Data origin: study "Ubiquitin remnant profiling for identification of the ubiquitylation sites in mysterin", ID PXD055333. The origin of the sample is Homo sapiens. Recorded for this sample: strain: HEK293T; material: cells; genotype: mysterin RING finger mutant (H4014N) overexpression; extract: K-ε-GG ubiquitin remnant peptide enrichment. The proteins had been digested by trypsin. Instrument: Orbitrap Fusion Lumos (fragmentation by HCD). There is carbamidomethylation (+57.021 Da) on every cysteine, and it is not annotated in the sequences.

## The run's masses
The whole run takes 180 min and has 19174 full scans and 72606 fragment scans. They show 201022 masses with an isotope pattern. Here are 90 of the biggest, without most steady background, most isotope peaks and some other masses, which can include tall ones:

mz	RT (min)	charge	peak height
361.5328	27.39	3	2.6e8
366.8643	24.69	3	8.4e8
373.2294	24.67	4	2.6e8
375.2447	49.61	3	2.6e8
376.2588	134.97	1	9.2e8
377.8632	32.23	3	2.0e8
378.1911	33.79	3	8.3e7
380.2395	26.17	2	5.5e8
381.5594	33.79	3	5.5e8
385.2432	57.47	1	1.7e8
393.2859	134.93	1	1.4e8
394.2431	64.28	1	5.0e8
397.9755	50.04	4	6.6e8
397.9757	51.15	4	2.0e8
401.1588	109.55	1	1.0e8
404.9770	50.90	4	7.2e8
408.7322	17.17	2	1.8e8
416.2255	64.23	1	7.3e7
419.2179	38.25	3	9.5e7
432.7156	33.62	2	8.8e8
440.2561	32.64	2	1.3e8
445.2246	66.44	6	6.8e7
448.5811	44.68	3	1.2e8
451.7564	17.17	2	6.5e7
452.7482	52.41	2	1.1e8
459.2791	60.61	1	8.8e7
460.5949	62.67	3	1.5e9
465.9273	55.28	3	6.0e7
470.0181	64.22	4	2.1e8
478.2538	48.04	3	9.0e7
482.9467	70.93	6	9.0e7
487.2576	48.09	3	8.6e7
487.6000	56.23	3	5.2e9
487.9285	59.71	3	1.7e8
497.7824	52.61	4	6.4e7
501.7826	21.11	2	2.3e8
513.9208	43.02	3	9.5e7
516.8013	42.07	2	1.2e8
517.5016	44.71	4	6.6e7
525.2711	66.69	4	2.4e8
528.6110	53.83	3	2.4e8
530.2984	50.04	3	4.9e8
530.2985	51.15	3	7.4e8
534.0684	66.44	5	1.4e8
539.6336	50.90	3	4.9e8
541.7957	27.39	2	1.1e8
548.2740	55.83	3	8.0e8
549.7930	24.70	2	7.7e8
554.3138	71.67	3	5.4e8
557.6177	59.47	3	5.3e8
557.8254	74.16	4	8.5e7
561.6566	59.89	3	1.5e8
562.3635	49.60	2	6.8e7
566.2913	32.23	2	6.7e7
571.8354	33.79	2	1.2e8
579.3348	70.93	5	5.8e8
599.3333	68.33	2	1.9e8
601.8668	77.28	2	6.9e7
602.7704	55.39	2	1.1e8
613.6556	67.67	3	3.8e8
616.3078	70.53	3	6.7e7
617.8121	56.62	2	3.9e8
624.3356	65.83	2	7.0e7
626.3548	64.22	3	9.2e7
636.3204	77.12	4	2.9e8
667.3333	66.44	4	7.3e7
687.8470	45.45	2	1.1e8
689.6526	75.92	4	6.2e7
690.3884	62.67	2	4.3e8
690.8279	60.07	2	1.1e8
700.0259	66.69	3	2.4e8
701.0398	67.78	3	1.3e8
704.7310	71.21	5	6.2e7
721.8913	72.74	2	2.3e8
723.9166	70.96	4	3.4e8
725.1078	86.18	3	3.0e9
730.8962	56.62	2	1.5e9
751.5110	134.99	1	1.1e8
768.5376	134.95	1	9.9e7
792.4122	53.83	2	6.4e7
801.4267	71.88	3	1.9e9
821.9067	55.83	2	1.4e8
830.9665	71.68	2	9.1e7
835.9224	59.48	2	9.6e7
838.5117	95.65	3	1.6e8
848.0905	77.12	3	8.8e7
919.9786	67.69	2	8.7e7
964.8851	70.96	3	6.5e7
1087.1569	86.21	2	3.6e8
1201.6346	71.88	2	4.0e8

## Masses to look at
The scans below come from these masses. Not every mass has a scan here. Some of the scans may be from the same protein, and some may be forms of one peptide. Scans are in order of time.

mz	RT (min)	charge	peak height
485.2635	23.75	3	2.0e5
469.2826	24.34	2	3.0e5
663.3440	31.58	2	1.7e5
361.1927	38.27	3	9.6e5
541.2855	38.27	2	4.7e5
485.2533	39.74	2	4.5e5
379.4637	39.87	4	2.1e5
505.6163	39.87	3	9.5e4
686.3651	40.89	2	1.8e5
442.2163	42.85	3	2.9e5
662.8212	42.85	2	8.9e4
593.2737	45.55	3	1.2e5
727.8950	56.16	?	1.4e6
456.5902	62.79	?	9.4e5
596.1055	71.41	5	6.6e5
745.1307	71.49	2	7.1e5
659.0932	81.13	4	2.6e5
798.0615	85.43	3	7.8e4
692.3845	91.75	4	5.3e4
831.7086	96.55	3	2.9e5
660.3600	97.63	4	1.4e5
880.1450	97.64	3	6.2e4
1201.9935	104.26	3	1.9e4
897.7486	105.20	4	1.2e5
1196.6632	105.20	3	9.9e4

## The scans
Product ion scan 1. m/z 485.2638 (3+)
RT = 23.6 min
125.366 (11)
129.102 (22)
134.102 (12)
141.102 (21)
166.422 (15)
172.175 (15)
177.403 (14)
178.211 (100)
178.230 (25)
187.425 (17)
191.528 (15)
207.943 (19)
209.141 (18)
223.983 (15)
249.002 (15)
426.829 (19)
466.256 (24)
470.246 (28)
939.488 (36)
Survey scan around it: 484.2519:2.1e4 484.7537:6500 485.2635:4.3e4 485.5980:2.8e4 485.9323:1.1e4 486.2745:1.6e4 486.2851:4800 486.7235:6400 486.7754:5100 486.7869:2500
Top hit: K[GG]SGKPPLQNNEK (prob. 30%); KSGK[GG]PPLQNNEK (prob. 30%)
Annotation, assuming the first:
125.366 (11) (n/a)
129.102 (22) (y1-H2O)
134.102 (12) (n/a)
141.102 (21) (n/a)
166.422 (15) (n/a)
172.175 (15) (n/a)
177.403 (14) (n/a)
178.211 (100) (n/a)
178.230 (25) (n/a)
187.425 (17) (n/a)
191.528 (15) (n/a)
207.943 (19) (n/a)
209.141 (18) (n/a)
223.983 (15) (n/a)
249.002 (15) (n/a)
426.829 (19) (n/a)
466.256 (24) (n/a)
470.246 (28) (y8²⁺)
939.488 (36) (y8)

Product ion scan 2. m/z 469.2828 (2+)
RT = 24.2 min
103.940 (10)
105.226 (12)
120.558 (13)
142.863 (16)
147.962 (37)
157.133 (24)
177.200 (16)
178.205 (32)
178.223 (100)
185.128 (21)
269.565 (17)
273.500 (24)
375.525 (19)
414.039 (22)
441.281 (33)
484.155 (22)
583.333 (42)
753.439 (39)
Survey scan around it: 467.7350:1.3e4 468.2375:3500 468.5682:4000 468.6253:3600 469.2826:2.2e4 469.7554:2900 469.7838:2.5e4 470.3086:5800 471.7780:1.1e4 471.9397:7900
Top hit: ALGLHGK[GG]K (prob. 60%); ALGLHGKK[GG] (prob. 25%)
Annotation, assuming the first:
103.940 (10) (n/a)
105.226 (12) (n/a)
120.558 (13) (n/a)
142.863 (16) (n/a)
147.962 (37) (n/a)
157.133 (24) (a2)
177.200 (16) (n/a)
178.205 (32) (n/a)
178.223 (100) (n/a)
185.128 (21) (b2)
269.565 (17) (n/a)
273.500 (24) (n/a)
375.525 (19) (n/a)
414.039 (22) (n/a)
441.281 (33) (n/a)
484.155 (22) (n/a)
583.333 (42) (y4)
753.439 (39) (y6)

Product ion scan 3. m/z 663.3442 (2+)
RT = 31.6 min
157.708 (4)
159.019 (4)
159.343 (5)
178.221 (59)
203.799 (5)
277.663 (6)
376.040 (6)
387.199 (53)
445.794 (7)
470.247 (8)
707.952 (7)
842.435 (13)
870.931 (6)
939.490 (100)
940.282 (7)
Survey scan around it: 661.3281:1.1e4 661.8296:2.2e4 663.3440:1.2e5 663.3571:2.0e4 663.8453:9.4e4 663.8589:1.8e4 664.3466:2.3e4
Top hit: SGK[GG]PPLQNNEK (prob. 60%)
Annotation:
157.708 (4) (n/a)
159.019 (4) (n/a)
159.343 (5) (n/a)
178.221 (59) (n/a)
203.799 (5) (n/a)
277.663 (6) (n/a)
376.040 (6) (n/a)
387.199 (53) (b3)
445.794 (7) (n/a)
470.247 (8) (y8²⁺)
707.952 (7) (n/a)
842.435 (13) (y7)
870.931 (6) (n/a)
939.490 (100) (y8)
940.282 (7) (n/a)

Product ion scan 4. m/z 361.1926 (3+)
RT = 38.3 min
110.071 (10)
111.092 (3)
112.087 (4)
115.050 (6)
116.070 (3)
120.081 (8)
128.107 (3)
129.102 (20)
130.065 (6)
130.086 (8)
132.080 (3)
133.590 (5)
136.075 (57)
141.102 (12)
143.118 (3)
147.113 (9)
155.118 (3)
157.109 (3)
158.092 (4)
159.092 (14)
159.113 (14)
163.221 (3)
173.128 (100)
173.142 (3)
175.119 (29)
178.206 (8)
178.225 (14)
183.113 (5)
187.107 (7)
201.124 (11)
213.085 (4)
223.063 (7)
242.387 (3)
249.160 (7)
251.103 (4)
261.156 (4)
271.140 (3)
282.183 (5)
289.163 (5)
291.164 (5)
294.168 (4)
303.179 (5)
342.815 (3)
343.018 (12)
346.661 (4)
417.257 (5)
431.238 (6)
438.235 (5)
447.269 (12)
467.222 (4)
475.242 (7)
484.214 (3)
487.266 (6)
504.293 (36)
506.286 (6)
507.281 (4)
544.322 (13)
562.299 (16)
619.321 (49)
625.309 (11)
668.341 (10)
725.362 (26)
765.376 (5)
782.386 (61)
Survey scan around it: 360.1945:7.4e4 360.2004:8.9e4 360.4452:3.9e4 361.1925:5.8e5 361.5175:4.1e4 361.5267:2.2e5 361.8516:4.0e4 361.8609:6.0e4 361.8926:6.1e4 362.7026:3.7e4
Top hit: VSIYDSK[GG]R (prob. 99%)
Annotation:
110.071 (10) (n/a)
111.092 (3) (n/a)
112.087 (4) (imm. R-NH3)
115.050 (6) (n/a)
116.070 (3) (n/a)
120.081 (8) (n/a)
128.107 (3) (n/a)
129.102 (20) (n/a)
130.065 (6) (n/a)
130.086 (8) (n/a)
132.080 (3) (n/a)
133.590 (5) (n/a)
136.075 (57) (imm. Y)
141.102 (12) (n/a)
143.118 (3) (n/a)
147.113 (9) (n/a)
155.118 (3) (n/a)
157.109 (3) (y1-H2O)
158.092 (4) (y1-NH3)
159.092 (14) (n/a)
159.113 (14) (a2)
163.221 (3) (n/a)
173.128 (100) (n/a)
173.142 (3) (n/a)
175.119 (29) (y1)
178.206 (8) (n/a)
178.225 (14) (n/a)
183.113 (5) (n/a)
187.107 (7) (b2)
201.124 (11) (n/a)
213.085 (4) (n/a)
223.063 (7) (n/a)
242.387 (3) (n/a)
249.160 (7) (n/a)
251.103 (4) (n/a)
261.156 (4) (n/a)
271.140 (3) (n/a)
282.183 (5) (b3-H2O)
289.163 (5) (n/a)
291.164 (5) (n/a)
294.168 (4) (n/a)
303.179 (5) (n/a)
342.815 (3) (n/a)
343.018 (12) (n/a)
346.661 (4) (n/a)
417.257 (5) (y2)
431.238 (6) (n/a)
438.235 (5) (n/a)
447.269 (12) (n/a)
467.222 (4) (n/a)
475.242 (7) (n/a)
484.214 (3) (n/a)
487.266 (6) (y3-NH3)
504.293 (36) (y3)
506.286 (6) (n/a)
507.281 (4) (n/a)
544.322 (13) (n/a)
562.299 (16) (n/a)
619.321 (49) (y4)
625.309 (11) (n/a)
668.341 (10) (n/a)
725.362 (26) (n/a)
765.376 (5) (n/a)
782.386 (61) (y5)

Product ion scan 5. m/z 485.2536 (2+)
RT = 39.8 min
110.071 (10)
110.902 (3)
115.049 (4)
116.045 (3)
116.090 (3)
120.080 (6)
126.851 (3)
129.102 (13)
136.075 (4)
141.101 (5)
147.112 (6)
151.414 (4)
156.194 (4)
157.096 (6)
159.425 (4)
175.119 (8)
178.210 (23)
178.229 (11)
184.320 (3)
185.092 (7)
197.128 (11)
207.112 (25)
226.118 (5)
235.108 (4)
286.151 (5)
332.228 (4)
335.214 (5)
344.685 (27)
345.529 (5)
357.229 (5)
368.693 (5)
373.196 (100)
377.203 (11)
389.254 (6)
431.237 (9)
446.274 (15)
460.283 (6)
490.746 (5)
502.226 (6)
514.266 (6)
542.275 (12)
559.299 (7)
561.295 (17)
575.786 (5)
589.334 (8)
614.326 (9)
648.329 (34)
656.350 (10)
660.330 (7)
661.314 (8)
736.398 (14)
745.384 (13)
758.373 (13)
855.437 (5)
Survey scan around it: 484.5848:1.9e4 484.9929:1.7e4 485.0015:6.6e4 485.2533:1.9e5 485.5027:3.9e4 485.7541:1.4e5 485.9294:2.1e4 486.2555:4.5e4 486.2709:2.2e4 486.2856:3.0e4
Top hit: [Gln->pyro-Glu]-QLPSDGK[GG]K (prob. 98%)
Annotation:
110.071 (10) (n/a)
110.902 (3) (n/a)
115.049 (4) (n/a)
116.045 (3) (n/a)
116.090 (3) (n/a)
120.080 (6) (n/a)
126.851 (3) (n/a)
129.102 (13) (y1-H2O)
136.075 (4) (n/a)
141.101 (5) (n/a)
147.112 (6) (y1)
151.414 (4) (n/a)
156.194 (4) (n/a)
157.096 (6) (int. PS-CO)
159.425 (4) (n/a)
175.119 (8) (n/a)
178.210 (23) (n/a)
178.229 (11) (n/a)
184.320 (3) (n/a)
185.092 (7) (int. PS)
197.128 (11) (a2)
207.112 (25) (b2-H2O)
226.118 (5) (n/a)
235.108 (4) (n/a)
286.151 (5) (n/a)
332.228 (4) (n/a)
335.214 (5) (n/a)
344.685 (27) (n/a)
345.529 (5) (n/a)
357.229 (5) (n/a)
368.693 (5) (n/a)
373.196 (100) (y6²⁺)
377.203 (11) (n/a)
389.254 (6) (y2)
431.237 (9) (n/a)
446.274 (15) (y3)
460.283 (6) (n/a)
490.746 (5) (n/a)
502.226 (6) (int. SDGK[GG])
514.266 (6) (n/a)
542.275 (12) (n/a)
559.299 (7) (n/a)
561.295 (17) (y4)
575.786 (5) (n/a)
589.334 (8) (n/a)
614.326 (9) (n/a)
648.329 (34) (y5)
656.350 (10) (n/a)
660.330 (7) (n/a)
661.314 (8) (n/a)
736.398 (14) (n/a)
745.384 (13) (y6)
758.373 (13) (n/a)
855.437 (5) (n/a)

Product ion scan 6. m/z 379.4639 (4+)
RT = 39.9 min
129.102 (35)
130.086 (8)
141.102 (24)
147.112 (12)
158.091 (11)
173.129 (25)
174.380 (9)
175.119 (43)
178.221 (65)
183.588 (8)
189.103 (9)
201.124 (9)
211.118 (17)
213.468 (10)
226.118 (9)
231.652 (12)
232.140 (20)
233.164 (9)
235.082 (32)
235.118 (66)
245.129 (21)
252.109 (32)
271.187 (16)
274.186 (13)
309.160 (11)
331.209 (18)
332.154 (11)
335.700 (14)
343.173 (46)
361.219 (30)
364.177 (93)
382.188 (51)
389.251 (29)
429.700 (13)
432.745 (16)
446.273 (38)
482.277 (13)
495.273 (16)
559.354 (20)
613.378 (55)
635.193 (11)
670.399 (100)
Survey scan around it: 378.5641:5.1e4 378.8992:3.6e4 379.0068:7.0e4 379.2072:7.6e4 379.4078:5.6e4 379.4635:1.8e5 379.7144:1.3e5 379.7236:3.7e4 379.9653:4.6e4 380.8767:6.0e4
Top hit: HPFIVNHPK[GG]VGR (prob. 99%)
Annotation:
129.102 (35) (n/a)
130.086 (8) (n/a)
141.102 (24) (n/a)
147.112 (12) (n/a)
158.091 (11) (y1-NH3)
173.129 (25) (n/a)
174.380 (9) (n/a)
175.119 (43) (y1)
178.221 (65) (n/a)
183.588 (8) (n/a)
189.103 (9) (n/a)
201.124 (9) (n/a)
211.118 (17) (n/a)
213.468 (10) (n/a)
226.118 (9) (n/a)
231.652 (12) (n/a)
232.140 (20) (y2)
233.164 (9) (n/a)
235.082 (32) (n/a)
235.118 (66) (b2)
245.129 (21) (n/a)
252.109 (32) (n/a)
271.187 (16) (n/a)
274.186 (13) (n/a)
309.160 (11) (n/a)
331.209 (18) (y3)
332.154 (11) (n/a)
335.700 (14) (y5²⁺)
343.173 (46) (n/a)
361.219 (30) (n/a)
364.177 (93) (b3-H2O)
382.188 (51) (b3)
389.251 (29) (n/a)
429.700 (13) (n/a)
432.745 (16) (n/a)
446.273 (38) (n/a)
482.277 (13) (n/a)
495.273 (16) (b4)
559.354 (20) (n/a)
613.378 (55) (n/a)
635.193 (11) (n/a)
670.399 (100) (y5)

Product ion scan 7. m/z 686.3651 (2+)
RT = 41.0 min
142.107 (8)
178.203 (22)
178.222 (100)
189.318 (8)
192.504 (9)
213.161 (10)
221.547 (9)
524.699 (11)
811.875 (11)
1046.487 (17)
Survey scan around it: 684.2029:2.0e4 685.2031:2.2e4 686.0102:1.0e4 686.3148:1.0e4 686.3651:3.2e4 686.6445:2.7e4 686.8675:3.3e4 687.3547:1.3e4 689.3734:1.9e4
Top hit: VLIGENEK[GG]AER (prob. 60%)
Annotation:
142.107 (8) (n/a)
178.203 (22) (n/a)
178.222 (100) (n/a)
189.318 (8) (n/a)
192.504 (9) (n/a)
213.161 (10) (b2)
221.547 (9) (n/a)
524.699 (11) (n/a)
811.875 (11) (n/a)
1046.487 (17) (y8)

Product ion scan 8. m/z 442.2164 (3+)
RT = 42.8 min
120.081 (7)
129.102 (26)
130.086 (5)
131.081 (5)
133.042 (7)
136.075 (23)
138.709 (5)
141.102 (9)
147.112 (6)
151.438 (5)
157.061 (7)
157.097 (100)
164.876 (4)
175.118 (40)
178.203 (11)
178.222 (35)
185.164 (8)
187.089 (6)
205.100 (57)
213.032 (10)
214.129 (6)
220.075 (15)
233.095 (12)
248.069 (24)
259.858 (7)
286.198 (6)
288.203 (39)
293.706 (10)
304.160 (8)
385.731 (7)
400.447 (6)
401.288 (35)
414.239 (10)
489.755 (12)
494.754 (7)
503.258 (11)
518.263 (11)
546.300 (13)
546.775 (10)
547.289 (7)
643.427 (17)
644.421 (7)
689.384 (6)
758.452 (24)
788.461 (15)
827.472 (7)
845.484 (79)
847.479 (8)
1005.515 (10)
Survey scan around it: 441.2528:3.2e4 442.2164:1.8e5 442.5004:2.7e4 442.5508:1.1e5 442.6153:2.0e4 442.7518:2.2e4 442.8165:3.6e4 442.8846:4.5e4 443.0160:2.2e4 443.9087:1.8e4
Top hit: TMSCSDK[GG]ILR (prob. 99%)
Annotation:
120.081 (7) (n/a)
129.102 (26) (n/a)
130.086 (5) (n/a)
131.081 (5) (n/a)
133.042 (7) (imm. C(cam))
136.075 (23) (n/a)
138.709 (5) (n/a)
141.102 (9) (n/a)
147.112 (6) (n/a)
151.438 (5) (n/a)
157.061 (7) (n/a)
157.097 (100) (n/a)
164.876 (4) (n/a)
175.118 (40) (y1)
178.203 (11) (n/a)
178.222 (35) (n/a)
185.164 (8) (n/a)
187.089 (6) (n/a)
205.100 (57) (a2)
213.032 (10) (n/a)
214.129 (6) (n/a)
220.075 (15) (int. SC-CO)
233.095 (12) (b2)
248.069 (24) (int. SC)
259.858 (7) (n/a)
286.198 (6) (n/a)
288.203 (39) (y2)
293.706 (10) (n/a)
304.160 (8) (n/a)
385.731 (7) (n/a)
400.447 (6) (n/a)
401.288 (35) (y3)
414.239 (10) (y6-H2O²⁺)
489.755 (12) (n/a)
494.754 (7) (y7-NH3²⁺)
503.258 (11) (y7²⁺)
518.263 (11) (n/a)
546.300 (13) (n/a)
546.775 (10) (y8²⁺)
547.289 (7) (n/a)
643.427 (17) (y4)
644.421 (7) (n/a)
689.384 (6) (n/a)
758.452 (24) (y5)
788.461 (15) (n/a)
827.472 (7) (y6-H2O)
845.484 (79) (y6)
847.479 (8) (n/a)
1005.515 (10) (y7)

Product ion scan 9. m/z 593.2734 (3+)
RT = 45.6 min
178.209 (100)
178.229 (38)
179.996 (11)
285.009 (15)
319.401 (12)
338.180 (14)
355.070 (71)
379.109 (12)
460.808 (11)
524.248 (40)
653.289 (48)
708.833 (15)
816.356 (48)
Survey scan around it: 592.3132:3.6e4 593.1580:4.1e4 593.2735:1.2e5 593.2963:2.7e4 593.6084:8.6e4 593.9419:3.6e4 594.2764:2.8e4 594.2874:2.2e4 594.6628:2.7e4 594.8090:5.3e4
Top hit: M[Oxidation]TITEQK[GG]YEGEYR (prob. 90%)
Annotation:
178.209 (100) (n/a)
178.229 (38) (n/a)
179.996 (11) (n/a)
285.009 (15) (n/a)
319.401 (12) (n/a)
338.180 (14) (y2)
355.070 (71) (n/a)
379.109 (12) (n/a)
460.808 (11) (n/a)
524.248 (40) (y4)
653.289 (48) (y5)
708.833 (15) (y10²⁺)
816.356 (48) (y6)

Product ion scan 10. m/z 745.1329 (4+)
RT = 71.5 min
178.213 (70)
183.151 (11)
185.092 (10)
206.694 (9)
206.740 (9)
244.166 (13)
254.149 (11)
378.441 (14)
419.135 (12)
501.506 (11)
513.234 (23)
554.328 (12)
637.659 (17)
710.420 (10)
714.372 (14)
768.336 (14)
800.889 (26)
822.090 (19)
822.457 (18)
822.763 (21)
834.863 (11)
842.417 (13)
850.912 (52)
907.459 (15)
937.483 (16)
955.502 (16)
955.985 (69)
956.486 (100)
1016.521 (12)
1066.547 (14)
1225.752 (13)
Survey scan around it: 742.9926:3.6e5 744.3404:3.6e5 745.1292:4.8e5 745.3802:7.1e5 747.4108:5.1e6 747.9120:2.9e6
Top hit: SPEAQPK[GG]TLPLTGSTFHDQIAMLSHR at M+1 (prob. 90%)
Annotation:
178.213 (70) (n/a)
183.151 (11) (n/a)
185.092 (10) (b2)
206.694 (9) (n/a)
206.740 (9) (n/a)
244.166 (13) (n/a)
254.149 (11) (n/a)
378.441 (14) (n/a)
419.135 (12) (n/a)
501.506 (11) (n/a)
513.234 (23) (b5)
554.328 (12) (int. PK[GG]TL)
637.659 (17) (y17³⁺)
710.420 (10) (n/a)
714.372 (14) (y6)
768.336 (14) (n/a)
800.889 (26) (n/a)
822.090 (19) (y21³⁺)
822.457 (18) (n/a)
822.763 (21) (n/a)
834.863 (11) (n/a)
842.417 (13) (n/a)
850.912 (52) (y15²⁺)
907.459 (15) (y16²⁺)
937.483 (16) (n/a)
955.502 (16) (y8)
955.985 (69) (y17²⁺)
956.486 (100) (y17²⁺ isotope)
1016.521 (12) (n/a)
1066.547 (14) (b9)
1225.752 (13) (n/a)

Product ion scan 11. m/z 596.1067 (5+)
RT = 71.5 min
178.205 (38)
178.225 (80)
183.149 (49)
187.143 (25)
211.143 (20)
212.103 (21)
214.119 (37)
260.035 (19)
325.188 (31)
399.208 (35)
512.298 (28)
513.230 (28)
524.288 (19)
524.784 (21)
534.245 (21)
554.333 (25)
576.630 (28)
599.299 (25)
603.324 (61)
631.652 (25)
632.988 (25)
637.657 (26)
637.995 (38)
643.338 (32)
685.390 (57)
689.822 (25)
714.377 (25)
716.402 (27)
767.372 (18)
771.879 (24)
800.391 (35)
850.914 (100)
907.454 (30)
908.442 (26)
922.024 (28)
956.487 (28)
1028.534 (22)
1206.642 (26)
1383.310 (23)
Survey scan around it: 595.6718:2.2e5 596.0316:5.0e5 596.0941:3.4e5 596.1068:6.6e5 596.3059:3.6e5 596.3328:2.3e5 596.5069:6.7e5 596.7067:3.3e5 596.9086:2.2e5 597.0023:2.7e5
Top hit: SPEAQPK[GG]TLPLTGSTFHDQIAMLSHR (prob. 90%)
Annotation:
178.205 (38) (n/a)
178.225 (80) (n/a)
183.149 (49) (n/a)
187.143 (25) (n/a)
211.143 (20) (n/a)
212.103 (21) (n/a)
214.119 (37) (n/a)
260.035 (19) (n/a)
325.188 (31) (n/a)
399.208 (35) (y3)
512.298 (28) (y4)
513.230 (28) (b5)
524.288 (19) (n/a)
524.784 (21) (b9-H2O²⁺)
534.245 (21) (n/a)
554.333 (25) (int. PK[GG]TL)
576.630 (28) (n/a)
599.299 (25) (n/a)
603.324 (61) (n/a)
631.652 (25) (n/a)
632.988 (25) (n/a)
637.657 (26) (y17³⁺)
637.995 (38) (y17³⁺ isotope)
643.338 (32) (y5)
685.390 (57) (n/a)
689.822 (25) (n/a)
714.377 (25) (y6)
716.402 (27) (n/a)
767.372 (18) (n/a)
771.879 (24) (y13²⁺)
800.391 (35) (y14²⁺)
850.914 (100) (y15²⁺)
907.454 (30) (y16²⁺)
908.442 (26) (n/a)
922.024 (28) (n/a)
956.487 (28) (n/a)
1028.534 (22) (n/a)
1206.642 (26) (n/a)
1383.310 (23) (n/a)

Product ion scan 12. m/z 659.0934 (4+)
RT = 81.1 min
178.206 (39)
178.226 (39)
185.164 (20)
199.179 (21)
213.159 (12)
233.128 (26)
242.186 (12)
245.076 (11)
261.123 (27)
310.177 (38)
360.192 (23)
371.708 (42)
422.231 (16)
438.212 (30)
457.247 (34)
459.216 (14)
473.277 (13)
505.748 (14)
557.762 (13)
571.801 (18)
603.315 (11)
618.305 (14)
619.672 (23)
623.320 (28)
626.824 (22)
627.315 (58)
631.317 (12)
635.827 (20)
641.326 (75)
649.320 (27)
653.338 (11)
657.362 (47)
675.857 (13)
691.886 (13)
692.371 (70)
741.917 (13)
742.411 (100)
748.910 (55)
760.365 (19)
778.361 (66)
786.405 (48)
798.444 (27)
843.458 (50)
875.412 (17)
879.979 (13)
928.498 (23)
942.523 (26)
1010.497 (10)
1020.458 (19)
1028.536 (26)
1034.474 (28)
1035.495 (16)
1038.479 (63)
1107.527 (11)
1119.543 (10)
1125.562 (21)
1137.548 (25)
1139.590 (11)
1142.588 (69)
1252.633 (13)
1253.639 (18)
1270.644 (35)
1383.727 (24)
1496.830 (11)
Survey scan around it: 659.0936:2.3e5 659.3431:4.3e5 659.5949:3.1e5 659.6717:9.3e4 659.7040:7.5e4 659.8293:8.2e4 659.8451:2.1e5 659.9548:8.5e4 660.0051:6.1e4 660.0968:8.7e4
Top hit: LKEYDEPYVLLQNK[GG]ESLFYK (prob. 99%)
Annotation:
178.206 (39) (n/a)
178.226 (39) (n/a)
185.164 (20) (int. VL-CO)
199.179 (21) (n/a)
213.159 (12) (int. VL)
233.128 (26) (int. PY-CO)
242.186 (12) (b2)
245.076 (11) (int. DE)
261.123 (27) (int. PY)
310.177 (38) (y2)
360.192 (23) (int. PYV)
371.708 (42) (n/a)
422.231 (16) (n/a)
438.212 (30) (b7²⁺)
457.247 (34) (y3)
459.216 (14) (n/a)
473.277 (13) (int. PYVL)
505.748 (14) (n/a)
557.762 (13) (n/a)
571.801 (18) (y8²⁺)
603.315 (11) (n/a)
618.305 (14) (n/a)
619.672 (23) (n/a)
623.320 (28) (n/a)
626.824 (22) (y9-H2O²⁺)
627.315 (58) (y9-NH3²⁺)
631.317 (12) (b5-H2O)
635.827 (20) (y9²⁺)
641.326 (75) (n/a)
649.320 (27) (b5)
653.338 (11) (n/a)
657.362 (47) (y5)
675.857 (13) (n/a)
691.886 (13) (n/a)
692.371 (70) (y10²⁺)
741.917 (13) (n/a)
742.411 (100) (n/a)
748.910 (55) (y11²⁺)
760.365 (19) (n/a)
778.361 (66) (b6)
786.405 (48) (y6)
798.444 (27) (y12²⁺)
843.458 (50) (n/a)
875.412 (17) (b7)
879.979 (13) (y13²⁺)
928.498 (23) (y14²⁺)
942.523 (26) (n/a)
1010.497 (10) (n/a)
1020.458 (19) (b8-H2O)
1028.536 (26) (y7)
1034.474 (28) (n/a)
1035.495 (16) (n/a)
1038.479 (63) (b8)
1107.527 (11) (n/a)
1119.543 (10) (b9-H2O)
1125.562 (21) (y8-NH3)
1137.548 (25) (b9)
1139.590 (11) (n/a)
1142.588 (69) (y8)
1252.633 (13) (y9-H2O)
1253.639 (18) (y9-H2O isotope)
1270.644 (35) (y9)
1383.727 (24) (y10)
1496.830 (11) (n/a)

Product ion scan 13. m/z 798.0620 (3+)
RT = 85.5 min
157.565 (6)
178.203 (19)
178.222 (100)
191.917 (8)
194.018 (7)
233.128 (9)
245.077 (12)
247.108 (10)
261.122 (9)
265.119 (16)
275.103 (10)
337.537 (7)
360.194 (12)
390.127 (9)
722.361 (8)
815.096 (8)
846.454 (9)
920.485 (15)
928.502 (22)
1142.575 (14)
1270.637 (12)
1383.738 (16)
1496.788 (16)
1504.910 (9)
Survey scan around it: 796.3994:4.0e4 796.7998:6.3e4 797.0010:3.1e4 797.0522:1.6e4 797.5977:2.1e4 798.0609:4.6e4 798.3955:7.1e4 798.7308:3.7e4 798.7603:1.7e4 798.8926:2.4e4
Relative to scan 12, this peptide measures about 241.18 Da lighter. Recurring here: that scan's y8, y9, y10 and y14²⁺.
Top hit: EYDEPYVLLQNK[GG]ESLFYK (prob. 80%); EYDEPYVLLQNKESLFYK[GG] (prob. 5%)
Annotation, assuming the first:
157.565 (6) (n/a)
178.203 (19) (n/a)
178.222 (100) (n/a)
191.917 (8) (n/a)
194.018 (7) (n/a)
233.128 (9) (n/a)
245.077 (12) (n/a)
247.108 (10) (n/a)
261.122 (9) (n/a)
265.119 (16) (a2)
275.103 (10) (b2-H2O)
337.537 (7) (n/a)
360.194 (12) (n/a)
390.127 (9) (b3-H2O)
722.361 (8) (n/a)
815.096 (8) (n/a)
846.454 (9) (n/a)
920.485 (15) (n/a)
928.502 (22) (y14²⁺)
1142.575 (14) (y8)
1270.637 (12) (y9)
1383.738 (16) (y10)
1496.788 (16) (y11)
1504.910 (9) (n/a)

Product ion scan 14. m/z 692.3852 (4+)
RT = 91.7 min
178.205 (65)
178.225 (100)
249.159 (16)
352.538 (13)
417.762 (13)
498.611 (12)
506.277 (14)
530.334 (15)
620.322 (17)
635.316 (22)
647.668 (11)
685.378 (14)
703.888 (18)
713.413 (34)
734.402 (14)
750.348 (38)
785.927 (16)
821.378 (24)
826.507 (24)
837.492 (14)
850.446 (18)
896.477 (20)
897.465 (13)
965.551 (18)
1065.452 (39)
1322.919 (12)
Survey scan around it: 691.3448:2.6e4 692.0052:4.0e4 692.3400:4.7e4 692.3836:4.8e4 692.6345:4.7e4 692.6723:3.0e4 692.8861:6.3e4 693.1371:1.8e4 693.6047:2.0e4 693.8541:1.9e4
Top hit: KGISDLVLK[GG]EYLDNVQLGHILER (prob. 85%); K[GG]GISDLVLKEYLDNVQLGHILER (prob. 5%)
Annotation, assuming the first:
178.205 (65) (n/a)
178.225 (100) (n/a)
249.159 (16) (n/a)
352.538 (13) (n/a)
417.762 (13) (n/a)
498.611 (12) (n/a)
506.277 (14) (n/a)
530.334 (15) (y4)
620.322 (17) (n/a)
635.316 (22) (n/a)
647.668 (11) (y15³⁺)
685.378 (14) (y16³⁺)
703.888 (18) (y12²⁺)
713.413 (34) (b7)
734.402 (14) (n/a)
750.348 (38) (n/a)
785.927 (16) (b13-H2O²⁺)
821.378 (24) (n/a)
826.507 (24) (b8)
837.492 (14) (y7)
850.446 (18) (n/a)
896.477 (20) (n/a)
897.465 (13) (n/a)
965.551 (18) (y8)
1065.452 (39) (n/a)
1322.919 (12) (n/a)

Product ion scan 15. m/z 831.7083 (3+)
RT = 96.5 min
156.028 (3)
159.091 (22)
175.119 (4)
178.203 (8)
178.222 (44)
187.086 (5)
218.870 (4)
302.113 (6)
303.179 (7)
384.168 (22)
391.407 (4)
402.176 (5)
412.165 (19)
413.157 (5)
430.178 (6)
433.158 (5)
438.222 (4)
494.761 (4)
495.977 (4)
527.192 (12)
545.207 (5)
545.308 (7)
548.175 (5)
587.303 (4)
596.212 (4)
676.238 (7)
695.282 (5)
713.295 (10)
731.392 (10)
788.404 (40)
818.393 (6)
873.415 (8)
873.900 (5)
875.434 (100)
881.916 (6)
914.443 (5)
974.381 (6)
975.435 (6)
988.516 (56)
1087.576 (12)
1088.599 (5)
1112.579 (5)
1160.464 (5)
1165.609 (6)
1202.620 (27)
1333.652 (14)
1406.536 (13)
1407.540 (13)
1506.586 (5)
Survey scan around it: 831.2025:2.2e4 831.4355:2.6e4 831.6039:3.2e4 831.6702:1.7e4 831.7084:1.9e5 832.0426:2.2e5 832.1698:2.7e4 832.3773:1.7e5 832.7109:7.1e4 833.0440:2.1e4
Top hit: EGGWDSVQDWMDVLSGGEK[GG]QR (prob. 99%)
Annotation:
156.028 (3) (n/a)
159.091 (22) (imm. W)
175.119 (4) (y1)
178.203 (8) (n/a)
178.222 (44) (n/a)
187.086 (5) (n/a)
218.870 (4) (n/a)
302.113 (6) (int. WD)
303.179 (7) (y2)
384.168 (22) (n/a)
391.407 (4) (n/a)
402.176 (5) (a4)
412.165 (19) (b4-H2O)
413.157 (5) (n/a)
430.178 (6) (b4)
433.158 (5) (int. DWM)
438.222 (4) (y7²⁺)
494.761 (4) (y8²⁺)
495.977 (4) (n/a)
527.192 (12) (b5-H2O)
545.207 (5) (b5)
545.308 (7) (y3)
548.175 (5) (n/a)
587.303 (4) (n/a)
596.212 (4) (n/a)
676.238 (7) (n/a)
695.282 (5) (n/a)
713.295 (10) (b7-H2O)
731.392 (10) (y5)
788.404 (40) (y6)
818.393 (6) (n/a)
873.415 (8) (y14-NH3²⁺)
873.900 (5) (n/a)
875.434 (100) (y7)
881.916 (6) (y14²⁺)
914.443 (5) (n/a)
974.381 (6) (b9)
975.435 (6) (n/a)
988.516 (56) (y8)
1087.576 (12) (y9)
1088.599 (5) (n/a)
1112.579 (5) (n/a)
1160.464 (5) (b10)
1165.609 (6) (n/a)
1202.620 (27) (y10)
1333.652 (14) (y11)
1406.536 (13) (b12)
1407.540 (13) (b12 isotope)
1506.586 (5) (n/a)

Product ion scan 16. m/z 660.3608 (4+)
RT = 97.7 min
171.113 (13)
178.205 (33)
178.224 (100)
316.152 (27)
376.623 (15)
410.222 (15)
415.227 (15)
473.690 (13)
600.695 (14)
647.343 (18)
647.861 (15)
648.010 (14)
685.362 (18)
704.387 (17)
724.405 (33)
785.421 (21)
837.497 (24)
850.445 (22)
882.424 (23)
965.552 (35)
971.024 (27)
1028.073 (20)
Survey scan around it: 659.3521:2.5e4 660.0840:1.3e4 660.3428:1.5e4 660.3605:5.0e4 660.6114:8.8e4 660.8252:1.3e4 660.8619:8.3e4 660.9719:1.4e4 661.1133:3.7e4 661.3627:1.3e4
Relative to scan 14, the neutral mass is about 128.10 Da lighter. The peaks in common include scan 14's y7, y8 and y16³⁺.
Top hit: GISDLVLK[GG]EYLDNVQLGHILER (prob. 90%)
Annotation:
171.113 (13) (b2)
178.205 (33) (n/a)
178.224 (100) (n/a)
316.152 (27) (int. ISD)
376.623 (15) (n/a)
410.222 (15) (n/a)
415.227 (15) (n/a)
473.690 (13) (n/a)
600.695 (14) (n/a)
647.343 (18) (y11²⁺)
647.861 (15) (n/a)
648.010 (14) (n/a)
685.362 (18) (y16³⁺)
704.387 (17) (n/a)
724.405 (33) (y6)
785.421 (21) (y13²⁺)
837.497 (24) (y7)
850.445 (22) (n/a)
882.424 (23) (n/a)
965.552 (35) (y8)
971.024 (27) (y15²⁺)
1028.073 (20) (n/a)

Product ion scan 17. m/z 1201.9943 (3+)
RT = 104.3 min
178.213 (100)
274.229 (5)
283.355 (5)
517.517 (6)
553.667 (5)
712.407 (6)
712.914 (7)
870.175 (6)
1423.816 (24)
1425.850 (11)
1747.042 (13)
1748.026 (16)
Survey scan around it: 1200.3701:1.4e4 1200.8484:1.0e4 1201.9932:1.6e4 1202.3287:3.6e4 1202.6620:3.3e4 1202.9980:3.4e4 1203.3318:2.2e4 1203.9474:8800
Top hit: TM[Oxidation]VSQQEK[GG]GIEGVQVIPLIPGAGEIIIADNIIK (prob. 60%)
Annotation:
178.213 (100) (n/a)
274.229 (5) (n/a)
283.355 (5) (n/a)
517.517 (6) (n/a)
553.667 (5) (n/a)
712.407 (6) (y14²⁺)
712.914 (7) (y14²⁺ isotope)
870.175 (6) (n/a)
1423.816 (24) (y14)
1425.850 (11) (n/a)
1747.042 (13) (y17)
1748.026 (16) (n/a)

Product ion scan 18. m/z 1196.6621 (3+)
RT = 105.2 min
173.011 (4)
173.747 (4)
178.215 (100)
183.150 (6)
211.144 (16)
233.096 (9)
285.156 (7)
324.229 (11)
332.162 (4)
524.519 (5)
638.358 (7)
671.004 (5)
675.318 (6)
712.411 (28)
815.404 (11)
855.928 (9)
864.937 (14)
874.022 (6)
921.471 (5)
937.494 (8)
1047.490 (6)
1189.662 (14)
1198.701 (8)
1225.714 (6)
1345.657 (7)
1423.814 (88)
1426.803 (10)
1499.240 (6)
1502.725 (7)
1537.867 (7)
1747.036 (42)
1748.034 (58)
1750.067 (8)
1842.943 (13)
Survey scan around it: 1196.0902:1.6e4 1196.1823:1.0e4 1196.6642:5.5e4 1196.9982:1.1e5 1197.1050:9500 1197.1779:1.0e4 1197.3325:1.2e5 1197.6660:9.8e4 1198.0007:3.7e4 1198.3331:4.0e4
Top hit: TMVSQQEK[GG]GIEGVQVIPLIPGAGEIIIADNIIK (prob. 90%)
Annotation:
173.011 (4) (n/a)
173.747 (4) (n/a)
178.215 (100) (n/a)
183.150 (6) (int. IP-CO)
211.144 (16) (int. IP)
233.096 (9) (b2)
285.156 (7) (int. GVQ)
324.229 (11) (int. IPL)
332.162 (4) (b3)
524.519 (5) (n/a)
638.358 (7) (n/a)
671.004 (5) (n/a)
675.318 (6) (b6)
712.411 (28) (y14²⁺)
815.404 (11) (b14²⁺)
855.928 (9) (b15-H2O²⁺)
864.937 (14) (b15²⁺)
874.022 (6) (y17²⁺)
921.471 (5) (b16²⁺)
937.494 (8) (n/a)
1047.490 (6) (n/a)
1189.662 (14) (n/a)
1198.701 (8) (y11)
1225.714 (6) (n/a)
1345.657 (7) (b11)
1423.814 (88) (y14)
1426.803 (10) (n/a)
1499.240 (6) (n/a)
1502.725 (7) (n/a)
1537.867 (7) (n/a)
1747.036 (42) (y17)
1748.034 (58) (y17 isotope)
1750.067 (8) (n/a)
1842.943 (13) (n/a)

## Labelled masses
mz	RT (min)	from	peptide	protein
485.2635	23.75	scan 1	K[GG]SGKPPLQNNEK (only a guess)	ABCD3, if the peptide is right
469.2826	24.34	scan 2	ALGLHGK[GG]K (site uncertain)	ABCD3
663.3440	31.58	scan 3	SGK[GG]PPLQNNEK (uncertain)	ABCD3, if the peptide is right
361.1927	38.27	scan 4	VSIYDSK[GG]R	ADAR
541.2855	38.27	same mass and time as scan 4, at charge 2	VSIYDSK[GG]R	ADAR
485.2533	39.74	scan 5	[Gln->pyro-Glu]-QLPSDGK[GG]K	ABCC4
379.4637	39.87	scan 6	HPFIVNHPK[GG]VGR	ADAR
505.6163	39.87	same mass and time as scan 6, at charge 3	HPFIVNHPK[GG]VGR	ADAR
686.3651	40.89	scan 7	VLIGENEK[GG]AER (uncertain)	ADAR, if the peptide is right
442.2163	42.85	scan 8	TMSCSDK[GG]ILR	ADAR
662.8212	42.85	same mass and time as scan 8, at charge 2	TMSCSDK[GG]ILR	ADAR
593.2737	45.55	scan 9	M[Oxidation]TITEQK[GG]YEGEYR	ABCD3
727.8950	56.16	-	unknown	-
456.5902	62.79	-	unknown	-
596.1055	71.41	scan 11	SPEAQPK[GG]TLPLTGSTFHDQIAMLSHR	ADAR
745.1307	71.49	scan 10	SPEAQPK[GG]TLPLTGSTFHDQIAMLSHR at M+1	ADAR
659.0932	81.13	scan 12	LKEYDEPYVLLQNK[GG]ESLFYK	ABCC4
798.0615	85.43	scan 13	EYDEPYVLLQNK[GG]ESLFYK (site uncertain)	ABCC4
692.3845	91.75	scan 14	KGISDLVLK[GG]EYLDNVQLGHILER (site uncertain)	ABCD3
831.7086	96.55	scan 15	EGGWDSVQDWMDVLSGGEK[GG]QR	ABCD3
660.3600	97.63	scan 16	GISDLVLK[GG]EYLDNVQLGHILER	ABCD3
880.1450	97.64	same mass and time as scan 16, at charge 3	GISDLVLK[GG]EYLDNVQLGHILER	ABCD3
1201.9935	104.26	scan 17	TM[Oxidation]VSQQEK[GG]GIEGVQVIPLIPGAGEIIIADNIIK (uncertain)	ABCD3, if the peptide is right
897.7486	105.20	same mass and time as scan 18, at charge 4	TMVSQQEK[GG]GIEGVQVIPLIPGAGEIIIADNIIK	ABCD3
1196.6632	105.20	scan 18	TMVSQQEK[GG]GIEGVQVIPLIPGAGEIIIADNIIK	ABCD3

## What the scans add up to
- Scans 2, 9, 14, 15, 16 and 18: 6 peptides of ATP-binding cassette sub-family D member 3 (ABCD3, P28288). These scans cover residues 32-39, 254-266, 409-441 and 535-578 of its 659 residues. Scans 1, 3 and 17 may belong here too.
- Scans 4, 6, 8, 10 and 11: 4 peptides of Double-stranded RNA-specific adenosine deaminase (ADAR, P55265). These scans cover residues 825-850, 1033-1042 and 1097-1116 of its 1226 residues. Scan 7 may belong here too.
- Scans 5, 12 and 13: 3 peptides of ATP-binding cassette sub-family C member 4 (ABCC4, O15439). These scans cover residues 401-408 and 1252-1271 of its 1325 residues.